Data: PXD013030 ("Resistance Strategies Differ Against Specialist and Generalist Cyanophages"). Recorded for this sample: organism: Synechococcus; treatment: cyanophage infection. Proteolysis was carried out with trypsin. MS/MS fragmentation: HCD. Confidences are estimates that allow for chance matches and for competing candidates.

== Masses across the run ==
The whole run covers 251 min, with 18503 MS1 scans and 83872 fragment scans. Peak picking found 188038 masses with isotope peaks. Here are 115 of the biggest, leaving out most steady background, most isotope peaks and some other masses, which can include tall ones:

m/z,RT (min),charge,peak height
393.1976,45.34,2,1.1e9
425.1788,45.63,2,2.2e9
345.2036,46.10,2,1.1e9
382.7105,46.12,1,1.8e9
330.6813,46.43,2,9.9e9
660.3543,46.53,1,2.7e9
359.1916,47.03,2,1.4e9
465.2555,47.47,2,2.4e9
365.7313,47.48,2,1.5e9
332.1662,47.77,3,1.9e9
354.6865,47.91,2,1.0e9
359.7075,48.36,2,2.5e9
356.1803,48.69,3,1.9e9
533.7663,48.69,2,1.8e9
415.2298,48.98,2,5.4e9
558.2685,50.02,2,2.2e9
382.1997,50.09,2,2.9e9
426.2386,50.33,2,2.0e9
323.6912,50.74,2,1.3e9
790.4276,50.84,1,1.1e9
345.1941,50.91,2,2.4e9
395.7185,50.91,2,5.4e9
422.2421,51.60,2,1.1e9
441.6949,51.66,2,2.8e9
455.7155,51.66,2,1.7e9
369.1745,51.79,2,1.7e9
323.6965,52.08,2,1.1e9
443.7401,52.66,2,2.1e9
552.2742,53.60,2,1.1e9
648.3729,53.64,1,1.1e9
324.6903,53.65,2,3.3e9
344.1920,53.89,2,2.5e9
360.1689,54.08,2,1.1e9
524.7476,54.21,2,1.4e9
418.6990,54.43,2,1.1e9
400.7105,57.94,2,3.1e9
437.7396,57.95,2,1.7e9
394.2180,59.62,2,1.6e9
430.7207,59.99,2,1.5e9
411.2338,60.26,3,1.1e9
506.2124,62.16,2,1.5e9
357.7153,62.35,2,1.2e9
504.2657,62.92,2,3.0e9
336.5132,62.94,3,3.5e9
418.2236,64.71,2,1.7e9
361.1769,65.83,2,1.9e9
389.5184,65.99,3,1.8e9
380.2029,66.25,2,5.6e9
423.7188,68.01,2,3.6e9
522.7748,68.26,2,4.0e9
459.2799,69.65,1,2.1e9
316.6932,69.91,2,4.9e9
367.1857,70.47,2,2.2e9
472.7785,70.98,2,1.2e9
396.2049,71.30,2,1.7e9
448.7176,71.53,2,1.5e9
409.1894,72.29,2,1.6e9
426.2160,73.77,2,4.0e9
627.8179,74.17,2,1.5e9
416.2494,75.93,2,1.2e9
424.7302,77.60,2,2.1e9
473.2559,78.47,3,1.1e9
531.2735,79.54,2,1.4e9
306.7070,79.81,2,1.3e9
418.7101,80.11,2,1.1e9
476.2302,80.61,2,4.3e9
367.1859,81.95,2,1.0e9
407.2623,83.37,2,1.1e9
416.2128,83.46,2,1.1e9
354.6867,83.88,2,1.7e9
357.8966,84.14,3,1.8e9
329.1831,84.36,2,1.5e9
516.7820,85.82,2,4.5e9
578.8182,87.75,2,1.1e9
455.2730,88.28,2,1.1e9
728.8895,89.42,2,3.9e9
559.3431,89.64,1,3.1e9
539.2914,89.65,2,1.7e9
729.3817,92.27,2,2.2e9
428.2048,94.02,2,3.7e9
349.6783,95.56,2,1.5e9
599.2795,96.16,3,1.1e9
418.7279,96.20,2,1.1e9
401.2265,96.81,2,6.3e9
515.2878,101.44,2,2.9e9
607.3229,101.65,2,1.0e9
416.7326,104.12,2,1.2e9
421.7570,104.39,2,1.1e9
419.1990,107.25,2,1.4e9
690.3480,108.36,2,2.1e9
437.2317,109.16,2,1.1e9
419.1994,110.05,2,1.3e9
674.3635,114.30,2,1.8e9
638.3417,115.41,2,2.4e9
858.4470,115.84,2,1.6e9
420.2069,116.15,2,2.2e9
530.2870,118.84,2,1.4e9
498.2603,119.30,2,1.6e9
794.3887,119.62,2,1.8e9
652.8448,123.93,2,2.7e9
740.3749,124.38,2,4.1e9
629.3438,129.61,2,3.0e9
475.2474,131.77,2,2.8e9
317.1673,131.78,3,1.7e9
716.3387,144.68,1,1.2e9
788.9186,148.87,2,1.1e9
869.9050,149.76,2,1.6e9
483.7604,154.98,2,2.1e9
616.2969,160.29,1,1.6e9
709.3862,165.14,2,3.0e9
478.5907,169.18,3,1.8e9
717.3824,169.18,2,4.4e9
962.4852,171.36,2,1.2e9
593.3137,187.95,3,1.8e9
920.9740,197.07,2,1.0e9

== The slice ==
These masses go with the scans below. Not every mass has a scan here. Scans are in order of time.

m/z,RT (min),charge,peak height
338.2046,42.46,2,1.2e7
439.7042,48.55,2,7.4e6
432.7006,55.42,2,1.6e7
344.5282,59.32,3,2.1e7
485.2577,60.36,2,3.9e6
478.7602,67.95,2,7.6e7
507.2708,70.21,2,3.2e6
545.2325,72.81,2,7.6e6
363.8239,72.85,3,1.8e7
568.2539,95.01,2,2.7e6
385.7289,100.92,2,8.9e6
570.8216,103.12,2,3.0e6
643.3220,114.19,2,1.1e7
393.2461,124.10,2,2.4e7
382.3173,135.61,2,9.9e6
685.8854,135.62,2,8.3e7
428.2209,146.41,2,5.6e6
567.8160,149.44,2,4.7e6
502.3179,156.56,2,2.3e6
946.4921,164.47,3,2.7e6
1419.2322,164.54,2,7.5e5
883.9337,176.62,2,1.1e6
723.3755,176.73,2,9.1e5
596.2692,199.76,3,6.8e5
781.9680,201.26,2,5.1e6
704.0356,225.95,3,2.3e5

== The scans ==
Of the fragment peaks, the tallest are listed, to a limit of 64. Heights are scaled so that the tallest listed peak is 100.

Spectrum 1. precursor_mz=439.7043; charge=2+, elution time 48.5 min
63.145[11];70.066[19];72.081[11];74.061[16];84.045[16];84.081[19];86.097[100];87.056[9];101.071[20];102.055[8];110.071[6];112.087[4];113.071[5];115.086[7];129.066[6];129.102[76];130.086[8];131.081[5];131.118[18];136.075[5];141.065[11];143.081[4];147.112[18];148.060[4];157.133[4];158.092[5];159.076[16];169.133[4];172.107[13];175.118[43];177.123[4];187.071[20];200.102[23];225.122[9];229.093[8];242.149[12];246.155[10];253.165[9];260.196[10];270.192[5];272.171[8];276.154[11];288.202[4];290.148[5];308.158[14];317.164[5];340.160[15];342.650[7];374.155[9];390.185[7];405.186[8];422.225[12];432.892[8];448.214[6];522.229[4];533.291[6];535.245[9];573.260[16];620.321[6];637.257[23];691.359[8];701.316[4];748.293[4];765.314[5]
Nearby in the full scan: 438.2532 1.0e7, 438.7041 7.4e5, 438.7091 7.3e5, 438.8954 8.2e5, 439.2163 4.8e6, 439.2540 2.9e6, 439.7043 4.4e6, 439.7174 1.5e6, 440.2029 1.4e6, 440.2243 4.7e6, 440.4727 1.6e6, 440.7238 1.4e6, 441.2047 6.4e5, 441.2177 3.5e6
Sequences that fit:
1) LQDM[+15.9949]EAR, 0.99
Identified fragments:
175.118	y1
246.155	y2
522.229	y4
637.257	y5
765.314	y6
242.149	b2
158.092	y1-17
573.260	y5-64
701.316	y6-64
748.293	y6-17
374.155	y6-18(2+)
225.122	b2-17
84.045	imm E-18
86.097	imm L/I
101.071	imm Q
102.055	imm E
112.087	imm R-17

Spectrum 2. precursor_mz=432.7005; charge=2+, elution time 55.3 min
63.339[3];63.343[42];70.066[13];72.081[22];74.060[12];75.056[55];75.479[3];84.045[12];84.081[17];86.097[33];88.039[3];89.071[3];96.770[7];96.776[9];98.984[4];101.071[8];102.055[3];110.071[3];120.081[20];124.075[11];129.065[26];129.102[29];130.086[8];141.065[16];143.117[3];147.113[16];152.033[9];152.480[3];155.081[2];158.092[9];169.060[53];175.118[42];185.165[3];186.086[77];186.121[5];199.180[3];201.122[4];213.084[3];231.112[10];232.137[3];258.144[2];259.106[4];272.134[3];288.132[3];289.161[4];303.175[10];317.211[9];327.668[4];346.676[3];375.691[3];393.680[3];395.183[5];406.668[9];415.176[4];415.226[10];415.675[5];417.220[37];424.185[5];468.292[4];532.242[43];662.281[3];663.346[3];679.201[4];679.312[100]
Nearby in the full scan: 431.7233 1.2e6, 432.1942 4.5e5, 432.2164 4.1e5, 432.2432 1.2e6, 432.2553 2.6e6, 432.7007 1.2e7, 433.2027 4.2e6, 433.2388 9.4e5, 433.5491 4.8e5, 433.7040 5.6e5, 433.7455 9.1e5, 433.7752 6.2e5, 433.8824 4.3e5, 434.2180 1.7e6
Sequences that fit:
1) GQFDQNR, 0.99
Identified fragments:
175.118	y1
289.161	y2
417.220	y3
532.242	y4
679.312	y5
186.086	b2
272.134	y2-17
662.281	y5-17
395.183	y6-18(2+)
169.060	b2-17
158.092	a2
424.185	prec-17(2+)
84.045	imm Q-17
88.039	imm D
101.071	imm Q
120.081	imm F

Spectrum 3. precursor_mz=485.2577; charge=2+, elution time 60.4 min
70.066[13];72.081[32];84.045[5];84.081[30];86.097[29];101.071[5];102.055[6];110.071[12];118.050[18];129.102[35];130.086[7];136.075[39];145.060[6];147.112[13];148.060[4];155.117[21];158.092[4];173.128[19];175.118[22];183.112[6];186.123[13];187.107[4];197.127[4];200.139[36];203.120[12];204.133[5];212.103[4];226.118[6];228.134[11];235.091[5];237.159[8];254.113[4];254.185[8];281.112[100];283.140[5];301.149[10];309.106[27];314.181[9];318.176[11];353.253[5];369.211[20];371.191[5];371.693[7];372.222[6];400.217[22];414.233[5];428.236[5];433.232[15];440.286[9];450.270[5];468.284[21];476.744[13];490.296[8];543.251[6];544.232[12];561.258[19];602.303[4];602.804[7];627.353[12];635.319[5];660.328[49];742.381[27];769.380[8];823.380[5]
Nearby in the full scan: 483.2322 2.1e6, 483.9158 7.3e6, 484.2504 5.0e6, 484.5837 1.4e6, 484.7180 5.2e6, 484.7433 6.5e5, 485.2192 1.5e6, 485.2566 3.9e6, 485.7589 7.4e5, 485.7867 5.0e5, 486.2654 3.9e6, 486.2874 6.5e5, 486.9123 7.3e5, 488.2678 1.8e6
Sequences that fit:
1) NIDHTTLR, 0.99
Identified fragments:
175.118	y1
490.296	y4
627.353	y5
314.181	y5(2+)
742.381	y6
371.693	y6(2+)
428.236	y7(2+)
228.134	b2
158.092	y1-17
372.222	y3-17
200.139	a2
476.744	prec-17(2+)
86.097	imm L/I
110.071	imm H

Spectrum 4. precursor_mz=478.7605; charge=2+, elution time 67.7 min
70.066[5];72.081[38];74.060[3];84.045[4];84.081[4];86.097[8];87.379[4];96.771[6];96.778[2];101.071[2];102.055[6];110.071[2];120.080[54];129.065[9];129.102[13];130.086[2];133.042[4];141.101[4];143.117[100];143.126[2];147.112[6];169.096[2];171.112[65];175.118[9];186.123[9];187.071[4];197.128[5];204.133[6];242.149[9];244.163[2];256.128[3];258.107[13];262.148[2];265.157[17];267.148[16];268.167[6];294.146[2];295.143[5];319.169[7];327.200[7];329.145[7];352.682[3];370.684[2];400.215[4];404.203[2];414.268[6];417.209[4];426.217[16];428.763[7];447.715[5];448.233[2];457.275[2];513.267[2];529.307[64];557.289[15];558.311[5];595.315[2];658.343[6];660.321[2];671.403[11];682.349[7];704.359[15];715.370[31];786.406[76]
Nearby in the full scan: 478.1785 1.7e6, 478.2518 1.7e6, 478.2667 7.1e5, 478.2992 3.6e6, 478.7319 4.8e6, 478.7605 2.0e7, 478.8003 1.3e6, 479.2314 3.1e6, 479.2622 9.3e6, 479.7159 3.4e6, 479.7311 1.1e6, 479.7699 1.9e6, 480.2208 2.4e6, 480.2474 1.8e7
Sequences that fit:
1) AVAGEPIGSR, 0.99
Identified fragments:
175.118	y1
262.148	y2
319.169	y3
529.307	y5
265.157	y5(2+)
658.343	y6
715.370	y7
786.406	y8
171.112	b2
242.149	b3
143.117	a2
101.071	internal AG-28
129.065	internal AG
187.071	internal GE
258.107	internal AGE
268.167	internal PIG
70.066	imm P
72.081	imm V
84.045	imm E-18
86.097	imm L/I
102.055	imm E

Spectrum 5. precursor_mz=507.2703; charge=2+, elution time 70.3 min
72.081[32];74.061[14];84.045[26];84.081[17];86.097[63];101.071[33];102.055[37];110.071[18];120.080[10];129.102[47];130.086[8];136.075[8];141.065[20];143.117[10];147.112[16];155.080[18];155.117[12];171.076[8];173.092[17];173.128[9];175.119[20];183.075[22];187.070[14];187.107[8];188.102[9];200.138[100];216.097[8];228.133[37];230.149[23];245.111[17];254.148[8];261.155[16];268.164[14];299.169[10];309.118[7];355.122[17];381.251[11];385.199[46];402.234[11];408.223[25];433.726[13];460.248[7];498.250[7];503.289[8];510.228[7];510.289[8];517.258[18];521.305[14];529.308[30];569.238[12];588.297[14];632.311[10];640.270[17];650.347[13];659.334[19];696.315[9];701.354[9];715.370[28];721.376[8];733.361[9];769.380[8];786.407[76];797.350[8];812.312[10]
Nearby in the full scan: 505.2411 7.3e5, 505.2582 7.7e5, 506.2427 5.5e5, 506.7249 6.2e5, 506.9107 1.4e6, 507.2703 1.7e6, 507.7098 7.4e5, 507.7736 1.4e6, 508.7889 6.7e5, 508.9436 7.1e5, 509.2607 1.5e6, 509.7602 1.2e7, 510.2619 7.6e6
Sequences that fit:
1) [+57.0215]-AVAGEPIGSR, 0.30
Identified fragments:
175.119	y1
529.308	y5
715.370	y7
786.407	y8
228.133	b2
299.169	b3
769.380	y8-17
101.071	a1
200.138	a2
268.164	internal PIG
72.081	imm V
84.045	imm E-18
86.097	imm L/I
102.055	imm E

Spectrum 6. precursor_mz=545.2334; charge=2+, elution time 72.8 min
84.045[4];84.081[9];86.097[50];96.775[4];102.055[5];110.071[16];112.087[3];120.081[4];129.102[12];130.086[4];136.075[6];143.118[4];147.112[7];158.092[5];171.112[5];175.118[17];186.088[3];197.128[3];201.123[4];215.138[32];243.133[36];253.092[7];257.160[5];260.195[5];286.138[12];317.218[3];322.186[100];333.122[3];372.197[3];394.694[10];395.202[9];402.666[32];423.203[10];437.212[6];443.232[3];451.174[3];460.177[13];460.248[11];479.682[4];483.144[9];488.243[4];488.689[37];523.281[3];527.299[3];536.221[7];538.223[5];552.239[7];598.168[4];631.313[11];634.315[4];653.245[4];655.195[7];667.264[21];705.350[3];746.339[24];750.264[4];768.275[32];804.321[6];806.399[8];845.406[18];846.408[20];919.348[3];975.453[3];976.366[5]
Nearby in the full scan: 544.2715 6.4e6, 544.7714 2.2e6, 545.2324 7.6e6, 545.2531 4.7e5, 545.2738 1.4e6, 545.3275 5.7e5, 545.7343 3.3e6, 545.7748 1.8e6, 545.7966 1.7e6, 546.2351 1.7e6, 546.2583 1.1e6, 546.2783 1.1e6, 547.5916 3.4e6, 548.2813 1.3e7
Sequences that fit:
1) LGDHDDDFR, 0.99
Identified fragments:
175.118	y1
322.186	y2
437.212	y3
552.239	y4
667.264	y5
804.321	y6
402.666	y6(2+)
919.348	y7
460.177	y7(2+)
976.366	y8
488.689	y8(2+)
171.112	b2
286.138	b3
538.223	b5
653.245	b6
768.275	b7
158.092	y1-17
451.174	y7-18(2+)
479.682	y8-18(2+)
750.264	b7-18
143.118	a2
536.221	prec-18(2+)
253.092	internal DH
483.144	internal DHDD
86.097	imm L/I
110.071	imm H
112.087	imm R-17
120.081	imm F
Likely interfering peptide: LEVDGNPSTR, charge 2, m/z 544.27; its peaks: b2 243.133, y4 460.248, y6 631.313, y7 746.339, y8 845.406

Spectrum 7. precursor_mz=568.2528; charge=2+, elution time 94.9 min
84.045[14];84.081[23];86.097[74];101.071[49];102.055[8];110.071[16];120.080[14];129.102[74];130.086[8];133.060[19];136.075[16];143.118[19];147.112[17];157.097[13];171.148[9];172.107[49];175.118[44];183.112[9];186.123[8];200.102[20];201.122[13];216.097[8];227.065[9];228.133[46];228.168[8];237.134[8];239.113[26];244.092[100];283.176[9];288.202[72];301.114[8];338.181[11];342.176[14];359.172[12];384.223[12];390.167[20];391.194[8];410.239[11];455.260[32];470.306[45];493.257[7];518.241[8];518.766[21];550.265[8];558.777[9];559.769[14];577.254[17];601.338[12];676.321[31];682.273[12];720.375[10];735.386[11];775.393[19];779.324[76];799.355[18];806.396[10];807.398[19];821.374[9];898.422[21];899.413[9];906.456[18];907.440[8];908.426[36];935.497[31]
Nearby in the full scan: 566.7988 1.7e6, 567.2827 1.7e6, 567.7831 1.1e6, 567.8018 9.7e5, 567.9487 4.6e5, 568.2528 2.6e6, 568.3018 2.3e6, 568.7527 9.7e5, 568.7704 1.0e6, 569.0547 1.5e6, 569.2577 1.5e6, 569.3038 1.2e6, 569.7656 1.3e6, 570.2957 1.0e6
Sequences that fit:
1) DQLPN[+0.9840]DNYR, 0.70
2) DQLPNDN[+0.9840]YR, 0.25
The site of the modification is ambiguous.
Identified fragments, assuming the first:
175.118	y1
338.181	y2
682.273	y5
779.324	y6
390.167	y6(2+)
244.092	b2
227.065	b2-17
216.097	a2
84.045	imm Q-17
86.097	imm L/I
101.071	imm Q
136.075	imm Y

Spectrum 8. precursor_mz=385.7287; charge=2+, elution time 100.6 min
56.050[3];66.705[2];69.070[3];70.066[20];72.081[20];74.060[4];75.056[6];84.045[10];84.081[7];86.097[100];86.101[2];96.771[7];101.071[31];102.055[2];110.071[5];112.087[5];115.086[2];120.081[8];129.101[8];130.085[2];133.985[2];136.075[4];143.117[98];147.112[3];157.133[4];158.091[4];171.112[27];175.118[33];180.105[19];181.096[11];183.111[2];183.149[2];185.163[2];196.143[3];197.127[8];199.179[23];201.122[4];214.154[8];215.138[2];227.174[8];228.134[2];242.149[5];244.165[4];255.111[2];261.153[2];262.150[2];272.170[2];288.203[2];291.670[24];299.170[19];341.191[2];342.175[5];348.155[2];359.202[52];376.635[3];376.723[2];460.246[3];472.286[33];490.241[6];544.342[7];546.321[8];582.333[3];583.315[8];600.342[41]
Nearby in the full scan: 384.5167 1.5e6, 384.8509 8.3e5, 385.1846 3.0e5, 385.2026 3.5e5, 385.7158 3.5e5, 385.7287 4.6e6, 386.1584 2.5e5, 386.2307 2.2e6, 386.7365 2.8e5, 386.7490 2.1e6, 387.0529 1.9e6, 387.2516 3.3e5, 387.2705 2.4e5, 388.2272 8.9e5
Sequences that fit:
1) GIQLPSR, 0.98
Identified fragments:
175.118	y1
262.150	y2
359.202	y3
472.286	y4
600.342	y5
171.112	b2
299.170	b3
158.091	y1-17
341.191	y3-18
342.175	y3-17
228.134	y4-17(2+)
582.333	y5-18
583.315	y5-17
291.670	y5-18(2+)
143.117	a2
376.723	prec-18(2+)
214.154	internal IQ-28
242.149	internal IQ
70.066	imm P
84.045	imm Q-17
86.097	imm L/I
101.071	imm Q
112.087	imm R-17

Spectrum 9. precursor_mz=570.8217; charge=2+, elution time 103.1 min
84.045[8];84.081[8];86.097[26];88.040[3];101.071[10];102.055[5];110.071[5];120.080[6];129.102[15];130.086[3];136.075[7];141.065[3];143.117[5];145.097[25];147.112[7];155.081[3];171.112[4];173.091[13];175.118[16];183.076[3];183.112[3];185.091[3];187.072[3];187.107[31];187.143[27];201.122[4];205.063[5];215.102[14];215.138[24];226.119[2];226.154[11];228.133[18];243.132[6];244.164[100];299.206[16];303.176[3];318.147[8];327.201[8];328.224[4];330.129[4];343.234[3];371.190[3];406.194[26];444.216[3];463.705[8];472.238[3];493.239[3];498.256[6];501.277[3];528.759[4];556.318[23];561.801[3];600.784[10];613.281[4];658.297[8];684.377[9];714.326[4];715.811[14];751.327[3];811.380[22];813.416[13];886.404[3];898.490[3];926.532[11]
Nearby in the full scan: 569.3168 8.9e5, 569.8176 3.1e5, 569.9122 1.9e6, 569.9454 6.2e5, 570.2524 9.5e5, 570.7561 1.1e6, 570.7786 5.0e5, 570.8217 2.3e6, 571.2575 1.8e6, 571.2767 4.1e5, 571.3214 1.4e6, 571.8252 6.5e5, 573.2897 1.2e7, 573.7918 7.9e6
Sequences that fit:
1) TLLEQPGVQR, 0.99
Identified fragments:
175.118	y1
303.176	y2
556.318	y5
684.377	y6
813.416	y7
215.138	b2
328.224	b3
187.143	a2
371.190	internal LEQ
84.045	imm E-18
86.097	imm L/I
101.071	imm Q
102.055	imm E
Likely interfering peptide: DVDPTDWHR, charge 2, m/z 570.76; its peaks: b2 215.102, b3 330.129, y3 498.256, y4 613.281, y5 714.326, y6 811.380

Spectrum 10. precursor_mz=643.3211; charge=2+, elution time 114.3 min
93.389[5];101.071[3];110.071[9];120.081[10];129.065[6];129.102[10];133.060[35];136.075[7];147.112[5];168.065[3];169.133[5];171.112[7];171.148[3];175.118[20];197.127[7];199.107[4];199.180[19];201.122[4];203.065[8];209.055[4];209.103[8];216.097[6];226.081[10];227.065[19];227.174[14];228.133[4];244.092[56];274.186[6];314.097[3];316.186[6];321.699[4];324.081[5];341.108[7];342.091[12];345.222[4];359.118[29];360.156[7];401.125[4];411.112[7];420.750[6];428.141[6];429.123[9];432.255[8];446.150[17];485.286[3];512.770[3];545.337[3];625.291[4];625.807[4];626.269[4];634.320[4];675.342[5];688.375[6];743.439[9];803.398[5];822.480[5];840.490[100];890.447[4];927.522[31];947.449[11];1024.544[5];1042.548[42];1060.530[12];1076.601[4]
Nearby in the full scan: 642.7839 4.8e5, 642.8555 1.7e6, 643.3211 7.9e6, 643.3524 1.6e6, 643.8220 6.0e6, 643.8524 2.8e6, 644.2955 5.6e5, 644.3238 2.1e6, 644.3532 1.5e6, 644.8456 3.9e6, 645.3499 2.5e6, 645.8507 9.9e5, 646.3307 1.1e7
Sequences that fit:
1) DQDSPTPLSAVR, 0.99
Identified fragments:
175.118	y1
274.186	y2
345.222	y3
432.255	y4
545.337	y5
321.699	y6(2+)
743.439	y7
840.490	y8
420.750	y8(2+)
927.522	y9
1042.548	y10
244.092	b2
359.118	b3
446.150	b4
822.480	y8-18
1024.544	y10-18
512.770	y10-18(2+)
226.081	b2-18
227.065	b2-17
341.108	b3-18
342.091	b3-17
428.141	b4-18
429.123	b4-17
216.097	a2
634.320	prec-18(2+)
171.112	internal AV
199.107	internal PT
201.122	internal LS
203.065	internal DS
101.071	imm Q

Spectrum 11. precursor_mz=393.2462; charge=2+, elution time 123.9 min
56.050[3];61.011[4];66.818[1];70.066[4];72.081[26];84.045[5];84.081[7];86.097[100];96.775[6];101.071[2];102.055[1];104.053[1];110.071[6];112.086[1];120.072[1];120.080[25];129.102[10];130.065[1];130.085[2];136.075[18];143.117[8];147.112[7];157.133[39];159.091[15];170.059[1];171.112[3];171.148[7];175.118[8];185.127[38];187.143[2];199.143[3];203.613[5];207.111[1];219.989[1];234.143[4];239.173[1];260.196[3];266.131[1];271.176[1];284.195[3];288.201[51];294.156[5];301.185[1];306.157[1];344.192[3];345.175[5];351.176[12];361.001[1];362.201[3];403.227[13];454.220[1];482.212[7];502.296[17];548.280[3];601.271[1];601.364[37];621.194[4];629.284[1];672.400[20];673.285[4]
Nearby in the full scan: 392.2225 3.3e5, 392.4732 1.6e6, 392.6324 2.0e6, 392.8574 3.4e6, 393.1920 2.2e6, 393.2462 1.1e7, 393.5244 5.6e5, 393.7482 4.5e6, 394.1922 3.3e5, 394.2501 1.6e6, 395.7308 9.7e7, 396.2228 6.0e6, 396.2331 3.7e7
Sequences that fit:
1) LAVVDLR, 0.95
Identified fragments:
175.118	y1
288.201	y2
403.227	y3
502.296	y4
601.364	y5
301.185	y5(2+)
672.400	y6
185.127	b2
284.195	b3
271.176	y2-17
157.133	a2
143.117	internal AV-28
171.112	internal AV
171.148	internal VV-28
199.143	internal VV
72.081	imm V
86.097	imm L/I
112.086	imm R-17

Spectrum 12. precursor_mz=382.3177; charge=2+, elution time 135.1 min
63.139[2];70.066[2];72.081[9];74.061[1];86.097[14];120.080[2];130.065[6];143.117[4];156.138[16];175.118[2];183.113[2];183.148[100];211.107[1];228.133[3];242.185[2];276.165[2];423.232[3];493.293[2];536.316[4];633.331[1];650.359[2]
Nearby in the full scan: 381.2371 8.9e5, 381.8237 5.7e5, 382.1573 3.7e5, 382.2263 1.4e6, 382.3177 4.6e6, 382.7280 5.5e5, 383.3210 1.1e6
Sequences that fit: no confident match

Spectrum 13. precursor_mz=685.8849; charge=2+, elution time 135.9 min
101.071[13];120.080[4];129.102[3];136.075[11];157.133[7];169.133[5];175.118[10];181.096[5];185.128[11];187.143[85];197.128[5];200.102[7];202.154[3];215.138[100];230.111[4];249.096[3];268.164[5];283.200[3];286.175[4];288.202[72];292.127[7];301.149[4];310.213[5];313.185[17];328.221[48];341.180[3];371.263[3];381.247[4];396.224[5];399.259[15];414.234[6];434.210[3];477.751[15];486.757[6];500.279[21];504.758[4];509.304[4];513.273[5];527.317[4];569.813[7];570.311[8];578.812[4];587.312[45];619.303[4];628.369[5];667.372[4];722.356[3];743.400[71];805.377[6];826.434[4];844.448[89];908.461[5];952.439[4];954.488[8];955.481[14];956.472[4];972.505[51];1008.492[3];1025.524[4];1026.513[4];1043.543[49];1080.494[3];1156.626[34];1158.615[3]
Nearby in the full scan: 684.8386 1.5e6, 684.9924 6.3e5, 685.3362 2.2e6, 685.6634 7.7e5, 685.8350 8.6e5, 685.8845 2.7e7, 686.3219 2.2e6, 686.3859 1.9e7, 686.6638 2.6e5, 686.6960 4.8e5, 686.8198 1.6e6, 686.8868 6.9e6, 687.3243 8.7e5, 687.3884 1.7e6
Sequences that fit:
1) TILAQTGVSPDIR, 0.99
Identified fragments:
175.118	y1
288.202	y2
500.279	y4
587.312	y5
743.400	y7
844.448	y8
972.505	y9
486.757	y9(2+)
1043.543	y10
1156.626	y11
578.812	y11(2+)
215.138	b2
328.221	b3
399.259	b4
527.317	b5
628.369	b6
826.434	y8-18
954.488	y9-18
955.481	y9-17
477.751	y9-18(2+)
1025.524	y10-18
1026.513	y10-17
513.273	y10-18(2+)
569.813	y11-18(2+)
197.128	b2-18
310.213	b3-18
381.247	b4-18
509.304	b5-18
667.372	b7-18
187.143	a2
371.263	a4
157.133	internal LA-28
185.128	internal LA
200.102	internal AQ
230.111	internal QT
301.149	internal AQT
313.185	internal LAQ
341.180	internal GVSP
414.234	internal LAQT
101.071	imm Q
570.311	y11-18(2+) 13C

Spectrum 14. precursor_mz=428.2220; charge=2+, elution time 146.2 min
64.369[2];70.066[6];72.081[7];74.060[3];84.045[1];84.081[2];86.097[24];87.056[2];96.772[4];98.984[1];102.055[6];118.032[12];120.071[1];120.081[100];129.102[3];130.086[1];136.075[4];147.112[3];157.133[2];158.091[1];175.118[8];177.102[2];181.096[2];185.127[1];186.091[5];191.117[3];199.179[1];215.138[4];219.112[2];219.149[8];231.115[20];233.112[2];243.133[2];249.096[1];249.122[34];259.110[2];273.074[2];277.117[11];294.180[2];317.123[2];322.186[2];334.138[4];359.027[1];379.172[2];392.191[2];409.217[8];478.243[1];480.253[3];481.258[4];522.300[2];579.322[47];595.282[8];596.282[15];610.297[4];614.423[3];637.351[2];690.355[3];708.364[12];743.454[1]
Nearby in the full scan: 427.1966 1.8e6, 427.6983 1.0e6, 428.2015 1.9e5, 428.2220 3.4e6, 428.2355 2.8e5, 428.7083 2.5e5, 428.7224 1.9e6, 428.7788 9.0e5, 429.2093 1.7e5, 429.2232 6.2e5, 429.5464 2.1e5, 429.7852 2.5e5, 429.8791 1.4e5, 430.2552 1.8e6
Sequences that fit:
1) FEGLSFR, 0.99
Identified fragments:
175.118	y1
322.186	y2
409.217	y3
522.300	y4
579.322	y5
708.364	y6
277.117	b2
334.138	b3
158.091	y1-17
392.191	y3-17
690.355	y6-18
249.122	a2
84.045	imm E-18
86.097	imm L/I
102.055	imm E
120.081	imm F

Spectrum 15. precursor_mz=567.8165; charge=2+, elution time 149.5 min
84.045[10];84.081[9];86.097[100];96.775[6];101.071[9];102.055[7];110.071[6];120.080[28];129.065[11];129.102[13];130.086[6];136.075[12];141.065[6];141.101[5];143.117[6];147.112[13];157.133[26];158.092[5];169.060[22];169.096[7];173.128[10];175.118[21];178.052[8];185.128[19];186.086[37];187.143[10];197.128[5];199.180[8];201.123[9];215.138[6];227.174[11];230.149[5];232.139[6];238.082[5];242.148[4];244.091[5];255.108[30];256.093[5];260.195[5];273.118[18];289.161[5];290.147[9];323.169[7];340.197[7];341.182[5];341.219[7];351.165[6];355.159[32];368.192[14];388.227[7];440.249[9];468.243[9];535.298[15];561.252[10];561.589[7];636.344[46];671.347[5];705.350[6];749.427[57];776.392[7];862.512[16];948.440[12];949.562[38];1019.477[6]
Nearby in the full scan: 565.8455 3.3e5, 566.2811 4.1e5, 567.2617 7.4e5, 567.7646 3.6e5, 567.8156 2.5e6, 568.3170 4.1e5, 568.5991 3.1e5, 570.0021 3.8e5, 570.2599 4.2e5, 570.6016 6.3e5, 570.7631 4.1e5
Sequences that fit:
1) GQSIITFVNR, 0.99
Identified fragments:
175.118	y1
289.161	y2
388.227	y3
535.298	y4
636.344	y5
749.427	y6
862.512	y7
186.086	b2
273.118	b3
169.060	b2-17
255.108	b3-18
256.093	b3-17
368.192	b4-18
158.092	a2
173.128	internal SI-28
187.143	internal IT-28
197.128	internal IT-18
199.180	internal II-28
201.123	internal SI
215.138	internal IT
227.174	internal II
84.045	imm Q-17
86.097	imm L/I
101.071	imm Q
120.080	imm F

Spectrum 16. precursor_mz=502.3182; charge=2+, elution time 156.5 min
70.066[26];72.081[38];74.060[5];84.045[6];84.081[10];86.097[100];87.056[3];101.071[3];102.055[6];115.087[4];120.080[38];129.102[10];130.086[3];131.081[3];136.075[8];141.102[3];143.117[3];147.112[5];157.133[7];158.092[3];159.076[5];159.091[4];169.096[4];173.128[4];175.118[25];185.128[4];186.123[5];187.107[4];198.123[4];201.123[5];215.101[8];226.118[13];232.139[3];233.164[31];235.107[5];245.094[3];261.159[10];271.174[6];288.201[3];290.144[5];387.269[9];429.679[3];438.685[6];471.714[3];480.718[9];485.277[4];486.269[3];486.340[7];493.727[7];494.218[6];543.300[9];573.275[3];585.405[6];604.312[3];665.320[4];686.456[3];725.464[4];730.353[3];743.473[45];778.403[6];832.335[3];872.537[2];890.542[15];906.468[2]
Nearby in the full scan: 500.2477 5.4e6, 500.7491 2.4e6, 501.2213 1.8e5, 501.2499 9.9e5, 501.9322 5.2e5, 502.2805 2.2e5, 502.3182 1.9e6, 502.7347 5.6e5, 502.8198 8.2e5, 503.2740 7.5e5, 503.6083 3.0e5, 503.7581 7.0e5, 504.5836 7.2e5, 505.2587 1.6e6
Sequences that fit:
1) IFGTVVIVR, 0.98
Identified fragments:
175.118	y1
387.269	y3
486.340	y4
585.405	y5
686.456	y6
743.473	y7
890.542	y8
261.159	b2
158.092	y1-17
725.464	y7-18
872.537	y8-18
233.164	a2
131.081	internal GT-28
159.076	internal GT
173.128	internal TV-28
201.123	internal TV
72.081	imm V
74.060	imm T
86.097	imm L/I
120.080	imm F

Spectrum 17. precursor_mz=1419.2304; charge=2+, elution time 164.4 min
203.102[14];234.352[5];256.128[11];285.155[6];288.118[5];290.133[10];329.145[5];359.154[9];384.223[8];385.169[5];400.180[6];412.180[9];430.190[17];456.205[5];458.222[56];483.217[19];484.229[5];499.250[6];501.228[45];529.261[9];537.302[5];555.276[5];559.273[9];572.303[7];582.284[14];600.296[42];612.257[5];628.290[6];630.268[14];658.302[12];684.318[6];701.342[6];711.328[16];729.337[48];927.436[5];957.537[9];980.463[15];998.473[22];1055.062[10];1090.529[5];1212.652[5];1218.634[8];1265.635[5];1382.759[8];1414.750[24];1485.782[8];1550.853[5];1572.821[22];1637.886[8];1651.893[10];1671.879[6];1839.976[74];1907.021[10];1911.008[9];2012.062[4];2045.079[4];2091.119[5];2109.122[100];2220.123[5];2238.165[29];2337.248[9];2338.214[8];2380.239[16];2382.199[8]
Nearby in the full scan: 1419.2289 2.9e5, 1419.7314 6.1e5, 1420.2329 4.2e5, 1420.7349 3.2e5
Sequences that fit:
1) TDAAAAVEPTAPAVSAPVKPTVSFTPASPS, 0.99
Identified fragments:
203.102	y2
290.133	y3
458.222	y5
559.273	y6
1090.529	y11
1218.634	y12
1414.750	y14
1485.782	y15
1572.821	y16
1671.879	y17
1839.976	y19
1911.008	y20
2012.062	y21
2109.122	y22
1055.062	y22(2+)
2238.165	y23
288.118	b3
359.154	b4
430.190	b5
501.228	b6
600.296	b7
729.337	b8
927.436	b10
998.473	b11
1265.635	b14
2045.079	b22
2380.239	b25
2091.119	y22-18
412.180	b5-18
483.217	b6-18
582.284	b7-18
711.328	b8-18
980.463	b11-18
572.303	a7
701.342	a8
256.128	internal SAP
285.155	internal AAAA
329.145	internal DAAA
537.302	internal PTAPAV

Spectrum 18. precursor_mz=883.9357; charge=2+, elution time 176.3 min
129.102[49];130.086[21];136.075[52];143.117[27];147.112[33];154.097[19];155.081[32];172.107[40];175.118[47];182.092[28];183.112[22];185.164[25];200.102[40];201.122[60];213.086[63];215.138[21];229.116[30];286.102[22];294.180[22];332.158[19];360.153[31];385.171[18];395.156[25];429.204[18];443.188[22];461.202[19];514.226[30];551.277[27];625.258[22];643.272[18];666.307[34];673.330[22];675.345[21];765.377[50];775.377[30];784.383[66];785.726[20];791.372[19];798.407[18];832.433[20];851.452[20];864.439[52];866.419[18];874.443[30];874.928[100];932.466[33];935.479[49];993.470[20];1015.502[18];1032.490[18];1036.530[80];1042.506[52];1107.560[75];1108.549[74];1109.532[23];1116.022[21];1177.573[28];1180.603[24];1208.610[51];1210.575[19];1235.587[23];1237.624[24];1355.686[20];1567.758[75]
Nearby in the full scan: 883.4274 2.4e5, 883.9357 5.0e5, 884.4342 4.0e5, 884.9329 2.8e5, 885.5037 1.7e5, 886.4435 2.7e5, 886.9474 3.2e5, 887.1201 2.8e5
Sequences that fit:
1) QAPDFTATAVVDQEFK, 0.99
Identified fragments:
147.112	y1
294.180	y2
551.277	y4
666.307	y5
765.377	y6
864.439	y7
935.479	y8
1036.530	y9
1107.560	y10
1208.610	y11
1355.686	y12
1567.758	y14
784.383	y14(2+)
200.102	b2
129.102	y1-18
130.086	y1-17
775.377	y14-18(2+)
182.092	b2-18
395.156	b4-17
643.272	b6-17
172.107	a2
874.928	prec-18(2+)
213.086	internal PD
360.153	internal PDF
461.202	internal PDFT

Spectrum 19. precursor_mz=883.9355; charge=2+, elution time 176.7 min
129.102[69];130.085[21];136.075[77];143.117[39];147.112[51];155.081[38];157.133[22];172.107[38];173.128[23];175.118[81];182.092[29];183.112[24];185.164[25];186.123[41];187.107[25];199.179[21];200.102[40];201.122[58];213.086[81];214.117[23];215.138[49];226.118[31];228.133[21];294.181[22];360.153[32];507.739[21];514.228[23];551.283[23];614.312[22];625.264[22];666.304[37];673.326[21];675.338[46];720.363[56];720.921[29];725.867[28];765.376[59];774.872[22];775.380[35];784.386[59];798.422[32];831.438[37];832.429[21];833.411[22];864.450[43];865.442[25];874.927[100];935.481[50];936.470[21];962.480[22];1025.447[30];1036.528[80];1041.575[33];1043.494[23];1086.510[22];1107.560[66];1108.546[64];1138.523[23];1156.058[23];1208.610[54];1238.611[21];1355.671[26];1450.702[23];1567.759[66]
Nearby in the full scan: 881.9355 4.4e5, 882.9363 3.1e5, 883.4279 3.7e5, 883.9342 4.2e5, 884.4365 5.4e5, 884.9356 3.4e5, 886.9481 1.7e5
Same precursor as scan 18 and at about the same time. Shared peaks include scan 18's y7, y8, y9, y10, y11, y12, y14 and y14(2+).
Sequences that fit:
1) QAPDFTATAVVDQEFK, 0.99
Identified fragments:
147.112	y1
294.181	y2
551.283	y4
666.304	y5
765.376	y6
864.450	y7
935.481	y8
1036.528	y9
1107.560	y10
1208.610	y11
1355.671	y12
1567.759	y14
784.386	y14(2+)
200.102	b2
129.102	y1-18
130.085	y1-17
775.380	y14-18(2+)
182.092	b2-18
172.107	a2
874.927	prec-18(2+)
360.153	internal PDF

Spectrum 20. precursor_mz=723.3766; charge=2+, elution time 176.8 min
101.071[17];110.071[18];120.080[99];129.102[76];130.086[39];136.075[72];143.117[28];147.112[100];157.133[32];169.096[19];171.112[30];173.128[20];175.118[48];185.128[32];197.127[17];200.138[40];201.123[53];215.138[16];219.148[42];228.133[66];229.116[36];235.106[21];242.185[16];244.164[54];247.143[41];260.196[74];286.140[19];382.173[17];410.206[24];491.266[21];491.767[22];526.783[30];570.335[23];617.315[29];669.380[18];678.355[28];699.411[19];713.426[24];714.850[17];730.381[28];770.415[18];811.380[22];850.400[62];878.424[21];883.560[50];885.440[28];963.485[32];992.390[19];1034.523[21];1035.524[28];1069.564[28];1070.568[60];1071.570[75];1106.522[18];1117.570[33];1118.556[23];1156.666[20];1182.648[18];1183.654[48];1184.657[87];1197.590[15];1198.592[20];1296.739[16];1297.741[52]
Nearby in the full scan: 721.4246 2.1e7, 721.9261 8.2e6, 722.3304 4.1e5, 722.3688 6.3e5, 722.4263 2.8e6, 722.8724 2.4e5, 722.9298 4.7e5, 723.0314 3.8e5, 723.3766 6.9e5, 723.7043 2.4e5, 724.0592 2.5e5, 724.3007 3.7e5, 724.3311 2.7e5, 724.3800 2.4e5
Sequences that fit:
1) VFYALGDGTTPFR selected as M+2, 0.90
Identified fragments:
175.118	y1
678.355	y6
850.400	y8
963.485	y9
1034.523	y10
1197.590	y11
247.143	b2
410.206	b3
219.148	a2
286.140	internal LGD
382.173	internal FYA
120.080	imm F
136.075	imm Y
1035.524	y10 13C
1198.592	y11 13C

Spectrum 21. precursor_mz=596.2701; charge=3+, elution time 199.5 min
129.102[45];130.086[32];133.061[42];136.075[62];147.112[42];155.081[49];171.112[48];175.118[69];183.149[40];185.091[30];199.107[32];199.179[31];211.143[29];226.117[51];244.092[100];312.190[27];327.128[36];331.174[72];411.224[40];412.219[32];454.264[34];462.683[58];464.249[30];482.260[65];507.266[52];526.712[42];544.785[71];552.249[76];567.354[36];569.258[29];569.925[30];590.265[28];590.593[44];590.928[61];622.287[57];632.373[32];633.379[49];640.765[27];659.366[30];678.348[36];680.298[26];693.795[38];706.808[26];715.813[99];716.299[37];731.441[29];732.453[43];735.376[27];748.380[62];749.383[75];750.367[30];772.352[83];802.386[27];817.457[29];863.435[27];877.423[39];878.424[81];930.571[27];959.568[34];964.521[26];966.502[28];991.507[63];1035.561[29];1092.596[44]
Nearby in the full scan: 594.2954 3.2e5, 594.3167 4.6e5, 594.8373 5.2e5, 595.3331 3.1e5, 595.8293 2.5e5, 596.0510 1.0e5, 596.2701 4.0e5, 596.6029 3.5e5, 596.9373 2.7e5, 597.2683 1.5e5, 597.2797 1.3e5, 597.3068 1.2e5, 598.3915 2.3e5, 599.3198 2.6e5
Sequences that fit:
1) DQIATEIDQIDQFGR + a potassium ion in place of a proton (+37.956 Da) (site open), 0.90
Identified fragments:
175.118	y1
507.266	y4
622.287	y5
735.376	y6
863.435	y7
680.298	y11(2+)
715.813	y12(2+)
772.352	y13(2+)
244.092	b2
706.808	y12-18(2+)
590.265	prec-18(3+)
590.593	prec-17(3+)
590.928	prec-17(3+) 13C

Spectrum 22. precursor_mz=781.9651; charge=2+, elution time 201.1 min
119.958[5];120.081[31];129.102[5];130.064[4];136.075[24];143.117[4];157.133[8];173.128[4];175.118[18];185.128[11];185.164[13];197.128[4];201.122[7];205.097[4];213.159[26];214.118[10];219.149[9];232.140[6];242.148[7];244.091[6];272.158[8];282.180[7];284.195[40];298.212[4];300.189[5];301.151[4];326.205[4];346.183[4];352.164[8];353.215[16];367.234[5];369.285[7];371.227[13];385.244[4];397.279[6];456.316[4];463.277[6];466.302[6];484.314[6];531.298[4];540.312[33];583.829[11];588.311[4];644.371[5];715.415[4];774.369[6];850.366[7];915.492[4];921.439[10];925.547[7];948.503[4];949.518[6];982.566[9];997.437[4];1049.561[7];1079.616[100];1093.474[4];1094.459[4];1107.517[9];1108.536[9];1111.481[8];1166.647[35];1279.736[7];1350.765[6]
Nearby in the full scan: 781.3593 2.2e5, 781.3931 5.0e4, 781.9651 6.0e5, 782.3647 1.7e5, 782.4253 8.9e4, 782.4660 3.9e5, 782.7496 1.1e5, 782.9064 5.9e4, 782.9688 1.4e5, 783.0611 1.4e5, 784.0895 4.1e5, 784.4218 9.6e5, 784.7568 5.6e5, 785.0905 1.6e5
Sequences that fit:
1) VLALSPGPLALQLDR, 0.99
Identified fragments:
175.118	y1
644.371	y5
715.415	y6
925.547	y8
463.277	y8(2+)
982.566	y9
1079.616	y10
540.312	y10(2+)
1166.647	y11
583.829	y11(2+)
1279.736	y12
1350.765	y13
213.159	b2
284.195	b3
397.279	b4
484.314	b5
466.302	b5-18
185.164	a2
369.285	a4
456.316	a5
157.133	internal LA-28
173.128	internal LS-28
185.128	internal LA
201.122	internal LS
242.148	internal LQ
272.158	internal ALS
282.180	internal PLA
298.212	internal LAL
385.244	internal LALS

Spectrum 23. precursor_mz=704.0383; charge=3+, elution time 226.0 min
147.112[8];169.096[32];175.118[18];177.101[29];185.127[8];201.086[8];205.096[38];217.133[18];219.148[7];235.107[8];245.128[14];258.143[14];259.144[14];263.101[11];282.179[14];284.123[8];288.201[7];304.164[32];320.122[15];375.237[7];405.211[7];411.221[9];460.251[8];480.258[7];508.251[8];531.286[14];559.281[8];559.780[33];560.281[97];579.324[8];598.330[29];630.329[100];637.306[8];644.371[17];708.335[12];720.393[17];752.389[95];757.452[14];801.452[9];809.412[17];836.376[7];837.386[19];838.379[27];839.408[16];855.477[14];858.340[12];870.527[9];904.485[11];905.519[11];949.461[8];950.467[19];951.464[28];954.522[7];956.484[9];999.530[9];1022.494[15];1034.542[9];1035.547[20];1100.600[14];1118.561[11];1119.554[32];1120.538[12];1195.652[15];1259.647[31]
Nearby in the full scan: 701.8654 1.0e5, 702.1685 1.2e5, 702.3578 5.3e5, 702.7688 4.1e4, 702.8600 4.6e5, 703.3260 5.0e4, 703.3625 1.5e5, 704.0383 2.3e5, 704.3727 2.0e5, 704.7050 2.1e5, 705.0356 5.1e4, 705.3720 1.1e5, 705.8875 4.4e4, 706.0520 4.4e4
Sequences that fit:
1) GFVFGVPFPYSM[+15.9949]HNLLLR, 0.90
Identified fragments:
175.118	y1
288.201	y2
999.530	y8
1259.647	y10
630.329	y10(2+)
752.389	y12(2+)
205.096	b2
304.164	b3
508.251	b5
1195.652	y10-64
598.330	y10-64(2+)
720.393	y12-64(2+)
177.101	a2
480.258	a5

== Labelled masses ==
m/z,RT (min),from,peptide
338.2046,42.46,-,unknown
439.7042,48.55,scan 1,LQDM[+15.9949]EAR
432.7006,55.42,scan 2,GQFDQNR
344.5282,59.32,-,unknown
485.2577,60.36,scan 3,NIDHTTLR
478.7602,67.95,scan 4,AVAGEPIGSR
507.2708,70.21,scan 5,[+57.0215]-AVAGEPIGSR (only a guess)
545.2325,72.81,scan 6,LGDHDDDFR
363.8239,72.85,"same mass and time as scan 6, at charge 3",LGDHDDDFR
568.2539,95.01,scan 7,DQLPN[+0.9840]DNYR (site uncertain)
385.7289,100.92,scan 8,GIQLPSR
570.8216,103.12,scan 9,TLLEQPGVQR
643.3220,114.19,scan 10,DQDSPTPLSAVR
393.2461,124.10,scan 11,LAVVDLR
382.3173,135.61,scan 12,unknown
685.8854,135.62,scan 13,TILAQTGVSPDIR
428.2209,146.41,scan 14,FEGLSFR
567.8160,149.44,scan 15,GQSIITFVNR
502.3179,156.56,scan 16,IFGTVVIVR
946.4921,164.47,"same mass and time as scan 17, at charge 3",TDAAAAVEPTAPAVSAPVKPTVSFTPASPS
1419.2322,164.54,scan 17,TDAAAAVEPTAPAVSAPVKPTVSFTPASPS
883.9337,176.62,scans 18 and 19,QAPDFTATAVVDQEFK
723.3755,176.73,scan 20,VFYALGDGTTPFR selected as M+2
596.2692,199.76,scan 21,DQIATEIDQIDQFGR with a potassium ion in place of a proton (+37.956 Da) (unlocalised)
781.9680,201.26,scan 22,VLALSPGPLALQLDR
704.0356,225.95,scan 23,GFVFGVPFPYSM[+15.9949]HNLLLR